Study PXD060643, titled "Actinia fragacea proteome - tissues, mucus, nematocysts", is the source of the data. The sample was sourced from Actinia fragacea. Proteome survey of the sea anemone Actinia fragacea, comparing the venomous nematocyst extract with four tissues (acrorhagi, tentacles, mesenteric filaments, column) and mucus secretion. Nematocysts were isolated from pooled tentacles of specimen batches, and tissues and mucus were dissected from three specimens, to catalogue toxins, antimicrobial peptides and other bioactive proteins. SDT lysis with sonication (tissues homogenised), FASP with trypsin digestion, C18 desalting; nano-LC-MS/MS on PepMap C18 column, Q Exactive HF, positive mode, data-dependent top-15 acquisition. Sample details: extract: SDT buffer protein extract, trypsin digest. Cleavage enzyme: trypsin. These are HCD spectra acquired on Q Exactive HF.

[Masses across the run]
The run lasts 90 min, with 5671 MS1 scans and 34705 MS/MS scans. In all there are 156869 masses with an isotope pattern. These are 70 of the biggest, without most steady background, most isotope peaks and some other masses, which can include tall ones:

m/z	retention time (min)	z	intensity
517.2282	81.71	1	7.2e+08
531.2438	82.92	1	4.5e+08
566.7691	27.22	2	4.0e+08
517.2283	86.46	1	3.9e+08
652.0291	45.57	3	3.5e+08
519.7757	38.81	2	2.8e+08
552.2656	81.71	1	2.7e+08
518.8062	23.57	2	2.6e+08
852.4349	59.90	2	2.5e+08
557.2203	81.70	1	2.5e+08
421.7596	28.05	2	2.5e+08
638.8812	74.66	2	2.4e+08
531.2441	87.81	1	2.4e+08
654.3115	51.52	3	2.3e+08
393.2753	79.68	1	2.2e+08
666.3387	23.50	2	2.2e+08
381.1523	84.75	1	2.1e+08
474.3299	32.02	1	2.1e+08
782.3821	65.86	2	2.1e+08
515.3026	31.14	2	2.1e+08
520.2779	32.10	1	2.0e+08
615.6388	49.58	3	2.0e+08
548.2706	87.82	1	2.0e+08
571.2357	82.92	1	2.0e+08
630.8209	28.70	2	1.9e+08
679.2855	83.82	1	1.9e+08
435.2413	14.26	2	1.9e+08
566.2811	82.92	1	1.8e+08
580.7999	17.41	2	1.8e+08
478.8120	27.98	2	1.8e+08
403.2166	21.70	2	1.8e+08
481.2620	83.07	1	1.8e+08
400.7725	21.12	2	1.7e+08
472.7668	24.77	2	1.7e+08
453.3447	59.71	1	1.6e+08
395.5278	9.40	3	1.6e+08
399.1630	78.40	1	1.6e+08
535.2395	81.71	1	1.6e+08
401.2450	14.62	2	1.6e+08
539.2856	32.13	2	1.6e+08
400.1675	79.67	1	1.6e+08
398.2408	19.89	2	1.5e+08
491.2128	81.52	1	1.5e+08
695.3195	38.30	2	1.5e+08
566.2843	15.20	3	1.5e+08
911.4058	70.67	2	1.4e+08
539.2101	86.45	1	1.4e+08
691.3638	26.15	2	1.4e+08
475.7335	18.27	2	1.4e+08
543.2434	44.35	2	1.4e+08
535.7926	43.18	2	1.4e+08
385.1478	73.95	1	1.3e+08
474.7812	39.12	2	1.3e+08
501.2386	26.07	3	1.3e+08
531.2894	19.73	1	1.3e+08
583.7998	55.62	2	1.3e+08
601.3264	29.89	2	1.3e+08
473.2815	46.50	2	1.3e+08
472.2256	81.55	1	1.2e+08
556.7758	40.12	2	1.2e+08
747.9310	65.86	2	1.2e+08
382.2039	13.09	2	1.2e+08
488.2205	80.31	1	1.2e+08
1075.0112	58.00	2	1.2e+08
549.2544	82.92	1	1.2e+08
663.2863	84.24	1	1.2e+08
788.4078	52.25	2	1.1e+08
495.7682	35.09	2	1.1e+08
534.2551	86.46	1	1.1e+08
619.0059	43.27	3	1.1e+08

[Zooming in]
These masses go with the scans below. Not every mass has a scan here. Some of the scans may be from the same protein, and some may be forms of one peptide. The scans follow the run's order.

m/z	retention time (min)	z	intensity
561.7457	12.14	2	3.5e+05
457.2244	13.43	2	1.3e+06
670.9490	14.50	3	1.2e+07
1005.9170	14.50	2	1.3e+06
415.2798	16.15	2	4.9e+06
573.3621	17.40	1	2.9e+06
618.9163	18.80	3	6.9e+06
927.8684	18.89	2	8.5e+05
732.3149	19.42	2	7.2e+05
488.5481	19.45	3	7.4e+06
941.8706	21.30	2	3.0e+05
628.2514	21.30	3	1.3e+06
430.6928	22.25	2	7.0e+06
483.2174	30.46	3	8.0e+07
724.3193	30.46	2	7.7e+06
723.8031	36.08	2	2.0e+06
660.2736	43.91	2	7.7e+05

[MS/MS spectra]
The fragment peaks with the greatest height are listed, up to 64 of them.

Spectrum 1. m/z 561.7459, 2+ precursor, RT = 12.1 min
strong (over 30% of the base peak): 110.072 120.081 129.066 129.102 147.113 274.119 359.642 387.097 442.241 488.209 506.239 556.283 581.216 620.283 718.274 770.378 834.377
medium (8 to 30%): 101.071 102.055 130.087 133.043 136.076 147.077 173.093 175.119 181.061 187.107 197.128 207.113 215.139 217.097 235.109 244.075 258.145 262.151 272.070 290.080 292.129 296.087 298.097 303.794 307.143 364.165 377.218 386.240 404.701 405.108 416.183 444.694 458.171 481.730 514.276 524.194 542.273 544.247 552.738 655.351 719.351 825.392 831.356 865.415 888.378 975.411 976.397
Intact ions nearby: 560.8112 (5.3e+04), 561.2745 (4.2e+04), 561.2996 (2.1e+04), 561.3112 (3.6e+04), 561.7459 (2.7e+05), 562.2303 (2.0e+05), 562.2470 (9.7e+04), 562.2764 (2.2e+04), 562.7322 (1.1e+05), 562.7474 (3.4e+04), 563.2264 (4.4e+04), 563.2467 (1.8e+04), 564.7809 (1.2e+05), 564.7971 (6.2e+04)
Matched peaks:
147.113  y1 +K
307.143  y2 +C[Carbamidomethyl]
364.165  y3 +G
524.194  y4 +C[Carbamidomethyl]
581.216  y5 +G
718.274  y6 +H
359.642  y6^2
831.356  y7 +L
416.183  y7^2
888.378  y8 +G
444.694  y8^2
975.411  y9 +S
488.209  y9^2
235.109  b2 +FS
292.129  b3 +G
542.273  b5 +LH
129.102  y1-H2O
130.087  y1-NH3
217.097  b2-H2O
274.119  b3-H2O
207.113  a2
514.276  a5
552.738  prec-H2O^2
258.145  int. SGL
110.072  H immonium
120.081  F immonium
133.043  C(cam) immonium
Peptide candidates:
- FSGLHGC[Carbamidomethyl]GC[Carbamidomethyl]K (99%)
From: Uncharacterized protein LOC116296194 (LOC116296194, A0A6P8HUF2, Actinia tenebrosa)

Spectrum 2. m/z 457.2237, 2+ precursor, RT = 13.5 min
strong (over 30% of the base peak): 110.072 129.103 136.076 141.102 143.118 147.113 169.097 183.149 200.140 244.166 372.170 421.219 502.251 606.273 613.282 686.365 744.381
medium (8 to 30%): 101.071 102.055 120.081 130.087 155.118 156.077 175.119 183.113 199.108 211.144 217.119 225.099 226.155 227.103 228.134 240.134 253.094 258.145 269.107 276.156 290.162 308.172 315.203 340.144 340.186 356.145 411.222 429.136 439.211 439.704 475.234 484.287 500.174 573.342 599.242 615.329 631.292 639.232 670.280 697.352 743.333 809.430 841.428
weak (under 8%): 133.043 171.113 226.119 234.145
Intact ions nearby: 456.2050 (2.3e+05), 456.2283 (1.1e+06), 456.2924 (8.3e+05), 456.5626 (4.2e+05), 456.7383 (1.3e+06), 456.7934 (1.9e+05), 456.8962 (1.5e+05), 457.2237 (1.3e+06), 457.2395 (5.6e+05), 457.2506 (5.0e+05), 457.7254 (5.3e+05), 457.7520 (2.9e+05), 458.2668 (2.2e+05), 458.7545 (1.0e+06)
Matched peaks:
147.113  y1 +K
244.166  y2 +P
315.203  y3 +A
475.234  y4 +C[Carbamidomethyl]
606.273  y5 +M
743.333  y6 +H
372.170  y6^2
171.113  b2 +GL
308.172  b3 +H
439.211  b4 +M
599.242  b5 +C[Carbamidomethyl]
670.280  b6 +A
129.103  y1-H2O
130.087  y1-NH3
226.155  y2-H2O
290.162  b3-H2O
143.118  a2
429.136  int. HMC[Carbamidomethyl]
500.174  int. HMC[Carbamidomethyl]A
110.072  H immonium
133.043  C(cam) immonium
Peptide candidates:
- GLHMC[Carbamidomethyl]APK (99%)
From: Uncharacterized protein LOC116296194 (LOC116296194, A0A6P8HUF2, Actinia tenebrosa)

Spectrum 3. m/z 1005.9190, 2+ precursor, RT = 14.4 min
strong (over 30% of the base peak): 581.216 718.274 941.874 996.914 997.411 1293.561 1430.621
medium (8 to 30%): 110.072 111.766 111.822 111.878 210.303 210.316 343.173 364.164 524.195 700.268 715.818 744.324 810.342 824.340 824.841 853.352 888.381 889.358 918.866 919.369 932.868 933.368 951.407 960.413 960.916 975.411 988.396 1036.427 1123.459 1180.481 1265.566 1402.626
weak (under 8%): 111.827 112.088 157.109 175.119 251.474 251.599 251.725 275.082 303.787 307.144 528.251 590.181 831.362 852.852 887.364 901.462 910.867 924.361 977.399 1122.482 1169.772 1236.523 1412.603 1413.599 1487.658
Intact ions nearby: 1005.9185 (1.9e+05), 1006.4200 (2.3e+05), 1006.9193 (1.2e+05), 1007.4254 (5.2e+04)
Relative to scan 1, the neutral mass is about 888.35 Da heavier. Recurring here: that scan's y2, y3, y4, y5, y6, y7, y8 and y9. Moved by the same mass: scan 1's b2 to 1123.459 (b10 here), b3 to 1180.481 (b11 here), b5 to 1430.621 (b13 here).
Matched peaks:
307.144  y2 +C[Carbamidomethyl]K
364.164  y3 +G
524.195  y4 +C[Carbamidomethyl]
581.216  y5 +G
718.274  y6 +H
831.362  y7 +L
888.381  y8 +G
975.411  y9 +S
1122.482  y10 +F
1236.523  y11 +N
343.173  b3 +RGE
528.251  b5 +GQ
889.358  b8 +SC[Carbamidomethyl]N
1036.427  b9 +F
1123.459  b10 +S
1180.481  b11 +G
1293.561  b12 +L
1430.621  b13 +H
715.818  b13^2
744.324  b14^2 +G
824.340  b15^2 +C[Carbamidomethyl]
852.852  b16^2 +G
932.868  b17^2 +C[Carbamidomethyl]
918.866  y17-H2O^2
1412.603  b13-H2O
1413.599  b13-NH3
924.361  b17-NH3^2
1265.566  a12
1402.626  a13
996.914  prec-H2O^2
997.411  prec-NH3^2
275.082  int. C[Carbamidomethyl]N
110.072  H immonium
112.088  R-NH3 immonium
824.841  b15^2 isotope
853.352  b16^2 isotope
919.369  y17-H2O^2 isotope
933.368  b17^2 isotope
Peptide candidates:
- RGEGQSC[Carbamidomethyl]NFSGLHGC[Carbamidomethyl]GC[Carbamidomethyl]K (99%)
From: Uncharacterized protein LOC116296194 (LOC116296194, A0A6P8HUF2, Actinia tenebrosa)

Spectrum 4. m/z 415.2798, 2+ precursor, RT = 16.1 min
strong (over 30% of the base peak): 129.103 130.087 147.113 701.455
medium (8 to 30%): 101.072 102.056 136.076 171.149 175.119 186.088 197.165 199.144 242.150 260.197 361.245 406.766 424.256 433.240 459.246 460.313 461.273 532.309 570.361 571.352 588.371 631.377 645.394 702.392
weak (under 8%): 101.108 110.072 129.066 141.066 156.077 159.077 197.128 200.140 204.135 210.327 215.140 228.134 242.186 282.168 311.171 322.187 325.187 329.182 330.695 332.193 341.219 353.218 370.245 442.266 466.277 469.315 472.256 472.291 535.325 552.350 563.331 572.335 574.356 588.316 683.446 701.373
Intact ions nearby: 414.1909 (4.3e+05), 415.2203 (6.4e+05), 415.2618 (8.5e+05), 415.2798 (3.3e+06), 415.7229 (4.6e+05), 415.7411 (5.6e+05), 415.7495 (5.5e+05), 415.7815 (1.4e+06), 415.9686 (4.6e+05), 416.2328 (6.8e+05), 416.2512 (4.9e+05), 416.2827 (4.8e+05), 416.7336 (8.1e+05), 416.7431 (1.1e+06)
Matched peaks:
147.113  y1 +K
260.197  y2 +L
361.245  y3 +T
460.313  y4 +V
588.371  y5 +Q
701.455  y6 +L
242.186  b2 +KL
370.245  b3 +Q
469.315  b4 +V
570.361  b5 +T
683.446  b6 +L
129.103  y1-H2O
130.087  y1-NH3
353.218  b3-NH3
552.350  b5-H2O
101.108  a1
406.766  prec-NH3^2
311.171  int. QVT-H2O
329.182  int. QVT
341.219  int. LQV
442.266  int. LQVT
101.072  Q immonium
Peptide candidates:
- KLQVTLK (99%)
From: Uncharacterized protein LOC116305648 (LOC116305648, A0A6P8IWH0, Actinia tenebrosa)

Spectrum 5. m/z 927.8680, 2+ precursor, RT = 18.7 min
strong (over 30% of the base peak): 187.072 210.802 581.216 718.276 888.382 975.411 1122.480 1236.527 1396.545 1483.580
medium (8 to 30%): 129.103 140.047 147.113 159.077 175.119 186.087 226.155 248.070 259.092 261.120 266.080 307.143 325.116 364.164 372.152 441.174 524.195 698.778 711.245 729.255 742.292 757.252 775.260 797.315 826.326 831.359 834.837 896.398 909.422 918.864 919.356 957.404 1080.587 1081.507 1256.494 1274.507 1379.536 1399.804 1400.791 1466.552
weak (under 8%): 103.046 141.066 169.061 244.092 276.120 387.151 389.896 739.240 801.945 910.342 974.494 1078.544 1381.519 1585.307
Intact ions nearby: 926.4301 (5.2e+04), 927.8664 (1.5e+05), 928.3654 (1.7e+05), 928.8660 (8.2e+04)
Relative to scan 3, the neutral mass is about 156.10 Da lighter. Recurring here: scan 3's y4, y5, y6, y7, y8, y9, y10 and y11. Moved by the same mass: scan 3's b3 to 187.072 (b2 here), b5 to 372.152 (b4 here), b13 to 1274.507 (b12 here).
Matched peaks:
147.113  y1 +K
307.143  y2 +C[Carbamidomethyl]
364.164  y3 +G
524.195  y4 +C[Carbamidomethyl]
581.216  y5 +G
718.276  y6 +H
831.359  y7 +L
888.382  y8 +G
975.411  y9 +S
1122.480  y10 +F
1236.527  y11 +N
1396.545  y12 +C[Carbamidomethyl]
698.778  y12^2
1483.580  y13 +S
742.292  y13^2
834.837  y15^2 +GQ
187.072  b2 +GE
244.092  b3 +G
372.152  b4 +Q
1274.507  b12
129.103  y1-H2O
957.404  y9-H2O
1379.536  y12-NH3
1466.552  y13-NH3
797.315  y14-H2O^2
826.326  y15-NH3^2
169.061  b2-H2O
441.174  b5-H2O
1256.494  b12-H2O
159.077  a2
918.864  prec-H2O^2
919.356  prec-NH3^2
186.087  int. GQ
248.070  int. SC[Carbamidomethyl]
Peptide candidates:
- GEGQSC[Carbamidomethyl]NFSGLHGC[Carbamidomethyl]GC[Carbamidomethyl]K (99%)
From: Uncharacterized protein LOC116296194 (LOC116296194, A0A6P8HUF2, Actinia tenebrosa)

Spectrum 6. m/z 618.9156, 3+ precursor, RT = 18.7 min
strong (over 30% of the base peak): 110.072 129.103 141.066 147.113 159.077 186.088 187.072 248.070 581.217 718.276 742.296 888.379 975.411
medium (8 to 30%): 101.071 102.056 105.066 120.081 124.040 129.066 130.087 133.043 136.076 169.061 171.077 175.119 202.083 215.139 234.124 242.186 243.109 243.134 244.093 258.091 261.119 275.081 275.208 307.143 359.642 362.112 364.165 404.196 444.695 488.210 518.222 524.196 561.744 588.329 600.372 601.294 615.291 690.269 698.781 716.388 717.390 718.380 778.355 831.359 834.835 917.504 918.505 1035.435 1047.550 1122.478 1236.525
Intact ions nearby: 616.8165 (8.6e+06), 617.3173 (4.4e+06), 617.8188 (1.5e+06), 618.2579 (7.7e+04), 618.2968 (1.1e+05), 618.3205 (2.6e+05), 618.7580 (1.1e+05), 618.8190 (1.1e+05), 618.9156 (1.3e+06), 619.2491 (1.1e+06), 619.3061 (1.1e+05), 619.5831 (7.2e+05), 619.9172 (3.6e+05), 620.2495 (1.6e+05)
Same neutral mass as scan 5, in a different charge state and at about the same time. The peaks in common include scan 5's y7, y8, y9, y10, y11, y12^2, y13^2 and y15^2.
Matched peaks:
147.113  y1 +K
307.143  y2 +C[Carbamidomethyl]
364.165  y3 +G
524.196  y4 +C[Carbamidomethyl]
581.217  y5 +G
718.276  y6 +H
359.642  y6^2
831.359  y7 +L
888.379  y8 +G
444.695  y8^2
975.411  y9 +S
488.210  y9^2
1122.478  y10 +F
561.744  y10^2
1236.525  y11 +N
698.781  y12^2 +C[Carbamidomethyl]
742.296  y13^2 +S
834.835  y15^2 +GQ
187.072  b2 +GE
244.093  b3 +G
129.103  y1-H2O
130.087  y1-NH3
690.269  y12-NH3^2
169.061  b2-H2O
159.077  a2
186.088  int. GQ
248.070  int. SC[Carbamidomethyl]
275.081  int. C[Carbamidomethyl]N
362.112  int. SC[Carbamidomethyl]N
101.071  Q immonium
102.056  E immonium
110.072  H immonium
120.081  F immonium
133.043  C(cam) immonium
Peptide candidates:
- GEGQSC[Carbamidomethyl]NFSGLHGC[Carbamidomethyl]GC[Carbamidomethyl]K (99%)
From: Uncharacterized protein LOC116296194 (LOC116296194, A0A6P8HUF2, Actinia tenebrosa)

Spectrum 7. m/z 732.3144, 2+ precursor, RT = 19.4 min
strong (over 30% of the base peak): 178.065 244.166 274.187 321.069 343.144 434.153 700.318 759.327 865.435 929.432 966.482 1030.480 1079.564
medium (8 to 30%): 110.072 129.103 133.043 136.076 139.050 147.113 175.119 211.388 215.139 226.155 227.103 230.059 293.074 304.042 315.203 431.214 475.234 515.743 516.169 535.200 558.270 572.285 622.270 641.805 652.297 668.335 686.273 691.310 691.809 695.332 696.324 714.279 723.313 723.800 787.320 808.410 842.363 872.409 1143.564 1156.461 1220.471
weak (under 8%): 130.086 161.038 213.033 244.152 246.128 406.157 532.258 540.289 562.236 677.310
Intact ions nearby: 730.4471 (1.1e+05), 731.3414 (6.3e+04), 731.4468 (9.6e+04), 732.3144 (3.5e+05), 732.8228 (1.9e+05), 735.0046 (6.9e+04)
Relative to scan 2, this peptide measures about 550.18 Da heavier. Shared peaks include scan 2's y1, y2, y3 and y4. Shifted by that mass: scan 2's b6 to 1220.471 (b10 here).
Matched peaks:
147.113  y1 +K
244.166  y2 +P
315.203  y3 +A
475.234  y4 +C[Carbamidomethyl]
622.270  y5 +M[Oxidation]
759.327  y6 +H
872.409  y7 +L
929.432  y8 +G
1030.480  y9 +T
515.743  y9^2
1143.564  y10 +L
572.285  y10^2
652.297  y11^2 +C[Carbamidomethyl]
321.069  b2 +C[Carbamidomethyl]C[Carbamidomethyl]
434.153  b3 +L
535.200  b4 +T
842.363  b7 +GLH
1220.471  b10 +M[Oxidation]C[Carbamidomethyl]A
129.103  y1-H2O
130.086  y1-NH3
226.155  y2-H2O
558.270  y5-CH4SO
695.332  y6-CH4SO
808.410  y7-CH4SO
865.435  y8-CH4SO
966.482  y9-CH4SO
1079.564  y10-CH4SO
540.289  y10-CH4SO^2
133.043  a1
293.074  a2
406.157  a3
700.318  prec-CH4SO^2
723.313  prec-H2O^2
723.800  prec-NH3^2
215.139  int. LT
516.169  int. HM[Oxidation]C[Carbamidomethyl]A
110.072  H immonium
Peptide candidates:
- C[Carbamidomethyl]C[Carbamidomethyl]LTGLHM[Oxidation]C[Carbamidomethyl]APK (90%)
From: Uncharacterized protein LOC116296194 (LOC116296194, A0A6P8HUF2, Actinia tenebrosa)

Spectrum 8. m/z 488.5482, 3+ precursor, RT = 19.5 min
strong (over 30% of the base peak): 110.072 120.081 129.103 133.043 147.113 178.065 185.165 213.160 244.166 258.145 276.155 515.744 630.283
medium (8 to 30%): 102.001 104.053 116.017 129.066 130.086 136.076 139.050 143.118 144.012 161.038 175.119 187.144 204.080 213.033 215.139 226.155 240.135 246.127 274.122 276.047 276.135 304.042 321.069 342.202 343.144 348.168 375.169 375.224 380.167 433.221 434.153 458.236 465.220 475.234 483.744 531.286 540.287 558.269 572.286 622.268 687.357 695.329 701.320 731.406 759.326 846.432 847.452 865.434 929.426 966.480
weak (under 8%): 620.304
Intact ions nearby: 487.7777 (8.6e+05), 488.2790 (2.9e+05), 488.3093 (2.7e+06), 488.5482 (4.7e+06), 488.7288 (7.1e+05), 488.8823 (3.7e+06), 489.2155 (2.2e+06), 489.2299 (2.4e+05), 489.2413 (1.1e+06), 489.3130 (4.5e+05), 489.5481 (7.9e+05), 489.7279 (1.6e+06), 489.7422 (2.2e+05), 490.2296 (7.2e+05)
Same neutral mass as scan 7, at another charge and at about the same time. Recurring here: scan 7's y1, y2, y4, y5, y6, y8, y9^2 and y10^2.
Matched peaks:
147.113  y1 +K
244.166  y2 +P
475.234  y4 +C[Carbamidomethyl]A
622.268  y5 +M[Oxidation]
759.326  y6 +H
380.167  y6^2
929.426  y8 +GL
465.220  y8^2
515.744  y9^2 +T
572.286  y10^2 +L
321.069  b2 +C[Carbamidomethyl]C[Carbamidomethyl]
434.153  b3 +L
129.103  y1-H2O
130.086  y1-NH3
226.155  y2-H2O
558.269  y5-CH4SO
695.329  y6-CH4SO
348.168  y6-CH4SO^2
865.434  y8-CH4SO
433.221  y8-CH4SO^2
966.480  y9-CH4SO
483.744  y9-CH4SO^2
540.287  y10-CH4SO^2
133.043  a1
375.169  int. C[Carbamidomethyl]LT
104.053  M immonium
110.072  H immonium
Peptide candidates:
- C[Carbamidomethyl]C[Carbamidomethyl]LTGLHM[Oxidation]C[Carbamidomethyl]APK (99%)
From: Uncharacterized protein LOC116296194 (LOC116296194, A0A6P8HUF2, Actinia tenebrosa)

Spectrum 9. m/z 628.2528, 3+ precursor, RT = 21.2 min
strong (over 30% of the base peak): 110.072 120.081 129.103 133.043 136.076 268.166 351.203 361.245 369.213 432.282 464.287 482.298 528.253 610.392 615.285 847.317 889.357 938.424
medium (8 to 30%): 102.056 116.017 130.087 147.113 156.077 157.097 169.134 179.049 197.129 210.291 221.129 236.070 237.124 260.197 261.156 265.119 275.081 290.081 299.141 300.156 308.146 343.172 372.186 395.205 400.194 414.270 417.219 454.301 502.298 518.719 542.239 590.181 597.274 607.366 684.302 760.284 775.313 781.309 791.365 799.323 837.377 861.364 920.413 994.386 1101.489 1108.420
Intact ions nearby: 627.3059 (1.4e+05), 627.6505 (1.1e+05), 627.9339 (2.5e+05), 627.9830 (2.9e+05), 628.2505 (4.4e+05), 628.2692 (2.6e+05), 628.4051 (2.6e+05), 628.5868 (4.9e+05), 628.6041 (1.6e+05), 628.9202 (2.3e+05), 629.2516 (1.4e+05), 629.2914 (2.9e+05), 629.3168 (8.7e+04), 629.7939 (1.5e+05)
Against scan 3, the neutral mass is about 128.09 Da lighter. Shared peaks include scan 3's b3, b5 and b8. Shifted by that mass: that scan's y3 to 236.070 (y2 here), y6 to 590.181 (y5 here), y8 to 760.284 (y7 here), y9 to 847.317 (y8 here), y10 to 994.386 (y9 here).
Matched peaks:
179.049  y1 +C[Carbamidomethyl]
236.070  y2 +G
590.181  y5 +HGC[Carbamidomethyl]
760.284  y7 +GL
847.317  y8 +S
994.386  y9 +F
1108.420  y10 +N
343.172  b3 +RGE
400.194  b4 +G
528.253  b5 +Q
615.285  b6 +S
308.146  b6^2
775.313  b7 +C[Carbamidomethyl]
889.357  b8 +N
518.719  b9^2 +F
597.274  b6-H2O
299.141  b6-H2O^2
861.364  a8
275.081  int. GC[Carbamidomethyl]G
395.205  int. SGLH
102.056  E immonium
110.072  H immonium
120.081  F immonium
133.043  C(cam) immonium
Peptide candidates:
- RGEGQSC[Carbamidomethyl]NFSGLHGC[Carbamidomethyl]GC[Carbamidomethyl] (99%)
From: Uncharacterized protein LOC116296194 (LOC116296194, A0A6P8HUF2, Actinia tenebrosa)

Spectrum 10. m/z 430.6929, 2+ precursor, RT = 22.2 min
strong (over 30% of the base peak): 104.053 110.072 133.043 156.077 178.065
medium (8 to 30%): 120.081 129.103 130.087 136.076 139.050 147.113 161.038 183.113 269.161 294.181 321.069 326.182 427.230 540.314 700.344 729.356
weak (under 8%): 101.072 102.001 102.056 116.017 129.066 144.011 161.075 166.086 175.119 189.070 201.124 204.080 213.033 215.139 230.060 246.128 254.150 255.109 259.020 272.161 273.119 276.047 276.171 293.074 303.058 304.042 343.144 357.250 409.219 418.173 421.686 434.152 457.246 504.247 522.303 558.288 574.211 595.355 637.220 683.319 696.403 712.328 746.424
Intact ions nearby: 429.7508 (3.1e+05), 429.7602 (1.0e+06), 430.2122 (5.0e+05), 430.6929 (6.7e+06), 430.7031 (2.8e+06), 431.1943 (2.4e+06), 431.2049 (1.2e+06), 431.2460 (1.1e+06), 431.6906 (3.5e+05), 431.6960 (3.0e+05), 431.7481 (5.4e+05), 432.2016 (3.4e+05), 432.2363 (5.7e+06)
Against scan 7, this peptide measures about 603.24 Da lighter. Shared peaks include scan 7's b2 and b3. Shifted by that mass: scan 7's y7 to 269.161 (y2 here), y8 to 326.182 (y3 here), y9 to 427.230 (y4 here), y10 to 540.314 (y5 here).
Matched peaks:
156.077  y1 +H
269.161  y2 +L
326.182  y3 +G
427.230  y4 +T
540.314  y5 +L
700.344  y6 +C[Carbamidomethyl]
321.069  b2 +C[Carbamidomethyl]C[Carbamidomethyl]
434.152  b3 +L
409.219  y4-H2O
522.303  y5-H2O
303.058  b2-H2O
574.211  b5-H2O
133.043  a1
293.074  a2
421.686  prec-H2O^2
215.139  int. LT
254.150  int. LTG-H2O
272.161  int. LTG
110.072  H immonium
Peptide candidates:
- C[Carbamidomethyl]C[Carbamidomethyl]LTGLH (99%)
From: Uncharacterized protein LOC116296194 (LOC116296194, A0A6P8HUF2, Actinia tenebrosa)

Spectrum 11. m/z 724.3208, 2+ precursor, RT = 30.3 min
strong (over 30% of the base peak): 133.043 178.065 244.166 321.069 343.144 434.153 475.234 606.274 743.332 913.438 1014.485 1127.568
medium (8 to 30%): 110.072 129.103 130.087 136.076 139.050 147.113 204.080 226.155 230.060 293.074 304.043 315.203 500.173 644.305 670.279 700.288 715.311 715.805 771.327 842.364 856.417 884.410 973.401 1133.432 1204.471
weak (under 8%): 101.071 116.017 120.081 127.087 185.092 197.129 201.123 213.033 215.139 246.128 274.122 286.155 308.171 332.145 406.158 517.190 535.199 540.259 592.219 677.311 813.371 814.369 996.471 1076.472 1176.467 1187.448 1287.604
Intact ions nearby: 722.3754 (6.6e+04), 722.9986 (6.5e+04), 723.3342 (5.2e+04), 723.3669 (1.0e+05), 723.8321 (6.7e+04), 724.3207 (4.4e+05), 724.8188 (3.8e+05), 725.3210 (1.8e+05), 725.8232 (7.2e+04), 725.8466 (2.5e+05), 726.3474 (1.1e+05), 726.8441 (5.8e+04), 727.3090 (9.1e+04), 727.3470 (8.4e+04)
Against scan 7, the neutral mass is about 15.99 Da lighter. Recurring here: scan 7's b2, b3, b4, b7, y1, y2, y3 and y4. Moved by the same mass: that scan's b10 to 1204.471, y5 to 606.274, y6 to 743.332, y7 to 856.417, y8 to 913.438.
Matched peaks:
147.113  y1 +K
244.166  y2 +P
315.203  y3 +A
475.234  y4 +C[Carbamidomethyl]
606.274  y5 +M
743.332  y6 +H
856.417  y7 +L
913.438  y8 +G
1014.485  y9 +T
1127.568  y10 +L
1287.604  y11 +C[Carbamidomethyl]
644.305  y11^2
321.069  b2 +C[Carbamidomethyl]C[Carbamidomethyl]
434.153  b3 +L
535.199  b4 +T
592.219  b5 +G
842.364  b7 +LH
973.401  b8 +M
1133.432  b9 +C[Carbamidomethyl]
1204.471  b10 +A
129.103  y1-H2O
130.087  y1-NH3
226.155  y2-H2O
996.471  y9-H2O
517.190  b4-H2O
133.043  a1
293.074  a2
406.158  a3
814.369  a7
715.311  prec-H2O^2
715.805  prec-NH3^2
197.129  int. LT-H2O
215.139  int. LT
246.128  int. C[Carbamidomethyl]L-CO
274.122  int. C[Carbamidomethyl]L
308.171  int. GLH
500.173  int. HMC[Carbamidomethyl]A
110.072  H immonium
Peptide candidates:
- C[Carbamidomethyl]C[Carbamidomethyl]LTGLHMC[Carbamidomethyl]APK (99%)
From: Uncharacterized protein LOC116296194 (LOC116296194, A0A6P8HUF2, Actinia tenebrosa)

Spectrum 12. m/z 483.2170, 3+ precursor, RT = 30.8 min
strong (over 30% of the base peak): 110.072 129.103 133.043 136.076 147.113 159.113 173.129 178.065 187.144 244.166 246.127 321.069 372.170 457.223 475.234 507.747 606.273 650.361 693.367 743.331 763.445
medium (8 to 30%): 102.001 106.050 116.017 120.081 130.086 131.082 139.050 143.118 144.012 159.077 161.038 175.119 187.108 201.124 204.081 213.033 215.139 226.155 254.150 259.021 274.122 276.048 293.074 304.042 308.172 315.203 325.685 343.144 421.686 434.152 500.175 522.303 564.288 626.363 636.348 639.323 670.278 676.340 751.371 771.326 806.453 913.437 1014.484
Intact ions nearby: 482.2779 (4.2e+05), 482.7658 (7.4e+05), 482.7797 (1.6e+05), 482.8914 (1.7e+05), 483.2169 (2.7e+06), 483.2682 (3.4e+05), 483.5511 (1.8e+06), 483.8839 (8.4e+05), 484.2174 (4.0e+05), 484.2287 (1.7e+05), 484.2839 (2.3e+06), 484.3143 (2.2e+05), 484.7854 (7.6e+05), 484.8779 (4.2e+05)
The same neutral mass as scan 11, in a different charge state and at about the same time. Recurring here: that scan's y1, y2, y3, y4, y5, y6, y8 and y9.
Matched peaks:
147.113  y1 +K
244.166  y2 +P
315.203  y3 +A
475.234  y4 +C[Carbamidomethyl]
606.273  y5 +M
743.331  y6 +H
372.170  y6^2
913.437  y8 +GL
457.223  y8^2
1014.484  y9 +T
507.747  y9^2
564.288  y10^2 +L
321.069  b2 +C[Carbamidomethyl]C[Carbamidomethyl]
434.152  b3 +L
421.686  b7^2
129.103  y1-H2O
130.086  y1-NH3
226.155  y2-H2O
133.043  a1
293.074  a2
131.082  int. TG-CO
159.077  int. TG
187.144  int. LT-CO
215.139  int. LT
246.127  int. C[Carbamidomethyl]L-CO
274.122  int. C[Carbamidomethyl]L
308.172  int. GLH
500.175  int. HMC[Carbamidomethyl]A
110.072  H immonium
Peptide candidates:
- C[Carbamidomethyl]C[Carbamidomethyl]LTGLHMC[Carbamidomethyl]APK (99%)
From: Uncharacterized protein LOC116296194 (LOC116296194, A0A6P8HUF2, Actinia tenebrosa)

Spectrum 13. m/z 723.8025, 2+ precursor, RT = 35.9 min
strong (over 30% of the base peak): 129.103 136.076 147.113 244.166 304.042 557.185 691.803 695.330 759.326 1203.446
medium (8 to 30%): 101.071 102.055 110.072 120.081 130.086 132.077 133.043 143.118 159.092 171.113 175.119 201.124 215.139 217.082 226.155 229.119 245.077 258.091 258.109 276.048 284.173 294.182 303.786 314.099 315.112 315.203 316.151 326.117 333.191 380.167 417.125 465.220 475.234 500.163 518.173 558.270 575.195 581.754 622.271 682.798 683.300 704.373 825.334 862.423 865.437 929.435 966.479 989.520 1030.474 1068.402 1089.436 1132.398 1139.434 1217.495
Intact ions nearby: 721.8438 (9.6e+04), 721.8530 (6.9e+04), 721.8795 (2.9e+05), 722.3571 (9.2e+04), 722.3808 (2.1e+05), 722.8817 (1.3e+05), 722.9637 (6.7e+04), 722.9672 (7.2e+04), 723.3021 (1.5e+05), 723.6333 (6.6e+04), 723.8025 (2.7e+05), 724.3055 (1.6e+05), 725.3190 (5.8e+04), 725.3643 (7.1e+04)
Against scan 7, this peptide measures about 17.02 Da lighter. The peaks in common include that scan's y1, y2, y3, y4, y5, y6, y8 and y9. Shifted by that mass: that scan's b2 to 304.042, b3 to 417.125, b4 to 518.173, b7 to 825.334, b10 to 1203.446.
Matched peaks:
147.113  y1 +K
244.166  y2 +P
315.203  y3 +A
475.234  y4 +C[Carbamidomethyl]
622.271  y5 +M[Oxidation]
759.326  y6 +H
380.167  y6^2
929.435  y8 +GL
465.220  y8^2
1030.474  y9 +T
304.042  b2 +C[Pyro-carbamidomethyl]C[Carbamidomethyl]
417.125  b3 +L
518.173  b4 +T
575.195  b5 +G
825.334  b7 +LH
1132.398  b9 +M[Oxidation]C[Carbamidomethyl]
1203.446  b10 +A
129.103  y1-H2O
130.086  y1-NH3
226.155  y2-H2O
558.270  y5-CH4SO
695.330  y6-CH4SO
865.437  y8-CH4SO
966.479  y9-CH4SO
500.163  b4-H2O
557.185  b5-H2O
1068.402  b9-CH4SO
276.048  a2
691.803  prec-CH4SO^2
143.118  int. GL-CO
171.113  int. GL
215.139  int. LT
110.072  H immonium
133.043  C(cam) immonium
Peptide candidates:
- C[Pyro-carbamidomethyl]C[Carbamidomethyl]LTGLHM[Oxidation]C[Carbamidomethyl]APK (90%)
From: Uncharacterized protein LOC116296194 (LOC116296194, A0A6P8HUF2, Actinia tenebrosa)

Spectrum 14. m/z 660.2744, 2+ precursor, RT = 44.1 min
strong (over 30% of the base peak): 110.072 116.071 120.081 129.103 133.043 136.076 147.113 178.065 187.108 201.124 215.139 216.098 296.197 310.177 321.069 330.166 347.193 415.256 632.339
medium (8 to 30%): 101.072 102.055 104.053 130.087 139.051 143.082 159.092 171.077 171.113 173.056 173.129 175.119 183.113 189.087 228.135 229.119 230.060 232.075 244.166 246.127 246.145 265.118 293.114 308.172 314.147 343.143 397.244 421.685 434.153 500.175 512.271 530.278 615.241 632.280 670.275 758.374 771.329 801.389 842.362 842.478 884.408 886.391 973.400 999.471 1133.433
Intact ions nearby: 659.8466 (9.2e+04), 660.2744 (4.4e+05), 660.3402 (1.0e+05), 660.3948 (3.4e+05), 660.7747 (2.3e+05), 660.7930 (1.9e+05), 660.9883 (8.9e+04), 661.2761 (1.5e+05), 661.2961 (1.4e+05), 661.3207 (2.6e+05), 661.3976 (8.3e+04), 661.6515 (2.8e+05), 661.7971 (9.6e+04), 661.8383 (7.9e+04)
Against scan 11, the neutral mass is about 128.09 Da lighter. The peaks in common include that scan's b2, b3, b7, b8 and b9. Moved by the same mass: scan 11's y2 to 116.071 (y1 here), y3 to 187.108 (y2 here), y6 to 615.241 (y5 here), y9 to 886.391 (y8 here), y10 to 999.471 (y9 here).
Matched peaks:
116.071  y1 +P
187.108  y2 +A
615.241  y5 +HMC[Carbamidomethyl]
886.391  y8 +TGL
999.471  y9 +L
321.069  b2 +C[Carbamidomethyl]C[Carbamidomethyl]
434.153  b3 +L
842.362  b7
421.685  b7^2
973.400  b8 +M
1133.433  b9 +C[Carbamidomethyl]
133.043  a1
308.172  int. GLH
500.175  int. HMC[Carbamidomethyl]A
104.053  M immonium
110.072  H immonium
Peptide candidates:
- C[Carbamidomethyl]C[Carbamidomethyl]LTGLHMC[Carbamidomethyl]AP (99%)
From: Uncharacterized protein LOC116296194 (LOC116296194, A0A6P8HUF2, Actinia tenebrosa)

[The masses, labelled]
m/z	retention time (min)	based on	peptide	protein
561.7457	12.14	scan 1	FSGLHGC[Carbamidomethyl]GC[Carbamidomethyl]K	Uncharacterized protein LOC116296194 (A0A6P8HUF2)
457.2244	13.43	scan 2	GLHMC[Carbamidomethyl]APK	Uncharacterized protein LOC116296194 (A0A6P8HUF2)
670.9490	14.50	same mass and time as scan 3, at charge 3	RGEGQSC[Carbamidomethyl]NFSGLHGC[Carbamidomethyl]GC[Carbamidomethyl]K	Uncharacterized protein LOC116296194 (A0A6P8HUF2)
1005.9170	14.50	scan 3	RGEGQSC[Carbamidomethyl]NFSGLHGC[Carbamidomethyl]GC[Carbamidomethyl]K	Uncharacterized protein LOC116296194 (A0A6P8HUF2)
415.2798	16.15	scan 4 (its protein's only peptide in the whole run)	KLQVTLK	Uncharacterized protein LOC116305648 (A0A6P8IWH0) (rests on one peptide)
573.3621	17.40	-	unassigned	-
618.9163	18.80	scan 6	GEGQSC[Carbamidomethyl]NFSGLHGC[Carbamidomethyl]GC[Carbamidomethyl]K	Uncharacterized protein LOC116296194 (A0A6P8HUF2)
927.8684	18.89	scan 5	GEGQSC[Carbamidomethyl]NFSGLHGC[Carbamidomethyl]GC[Carbamidomethyl]K	Uncharacterized protein LOC116296194 (A0A6P8HUF2)
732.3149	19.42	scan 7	C[Carbamidomethyl]C[Carbamidomethyl]LTGLHM[Oxidation]C[Carbamidomethyl]APK	Uncharacterized protein LOC116296194 (A0A6P8HUF2)
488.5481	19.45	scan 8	C[Carbamidomethyl]C[Carbamidomethyl]LTGLHM[Oxidation]C[Carbamidomethyl]APK	Uncharacterized protein LOC116296194 (A0A6P8HUF2)
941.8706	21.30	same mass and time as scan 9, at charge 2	RGEGQSC[Carbamidomethyl]NFSGLHGC[Carbamidomethyl]GC[Carbamidomethyl]	Uncharacterized protein LOC116296194 (A0A6P8HUF2)
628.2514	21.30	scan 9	RGEGQSC[Carbamidomethyl]NFSGLHGC[Carbamidomethyl]GC[Carbamidomethyl]	Uncharacterized protein LOC116296194 (A0A6P8HUF2)
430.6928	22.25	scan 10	C[Carbamidomethyl]C[Carbamidomethyl]LTGLH	Uncharacterized protein LOC116296194 (A0A6P8HUF2)
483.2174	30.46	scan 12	C[Carbamidomethyl]C[Carbamidomethyl]LTGLHMC[Carbamidomethyl]APK	Uncharacterized protein LOC116296194 (A0A6P8HUF2)
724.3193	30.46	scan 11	C[Carbamidomethyl]C[Carbamidomethyl]LTGLHMC[Carbamidomethyl]APK	Uncharacterized protein LOC116296194 (A0A6P8HUF2)
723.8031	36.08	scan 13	C[Pyro-carbamidomethyl]C[Carbamidomethyl]LTGLHM[Oxidation]C[Carbamidomethyl]APK	Uncharacterized protein LOC116296194 (A0A6P8HUF2)
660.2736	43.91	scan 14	C[Carbamidomethyl]C[Carbamidomethyl]LTGLHMC[Carbamidomethyl]AP	Uncharacterized protein LOC116296194 (A0A6P8HUF2)

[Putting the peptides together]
- Scans 1, 2, 3, 5, 6, 7, 8, 9, 10, 11, 12, 13 and 14: 8 peptides of Uncharacterized protein LOC116296194 (LOC116296194, A0A6P8HUF2, Actinia tenebrosa). These scans cover residues 43-72 of its 103 residues.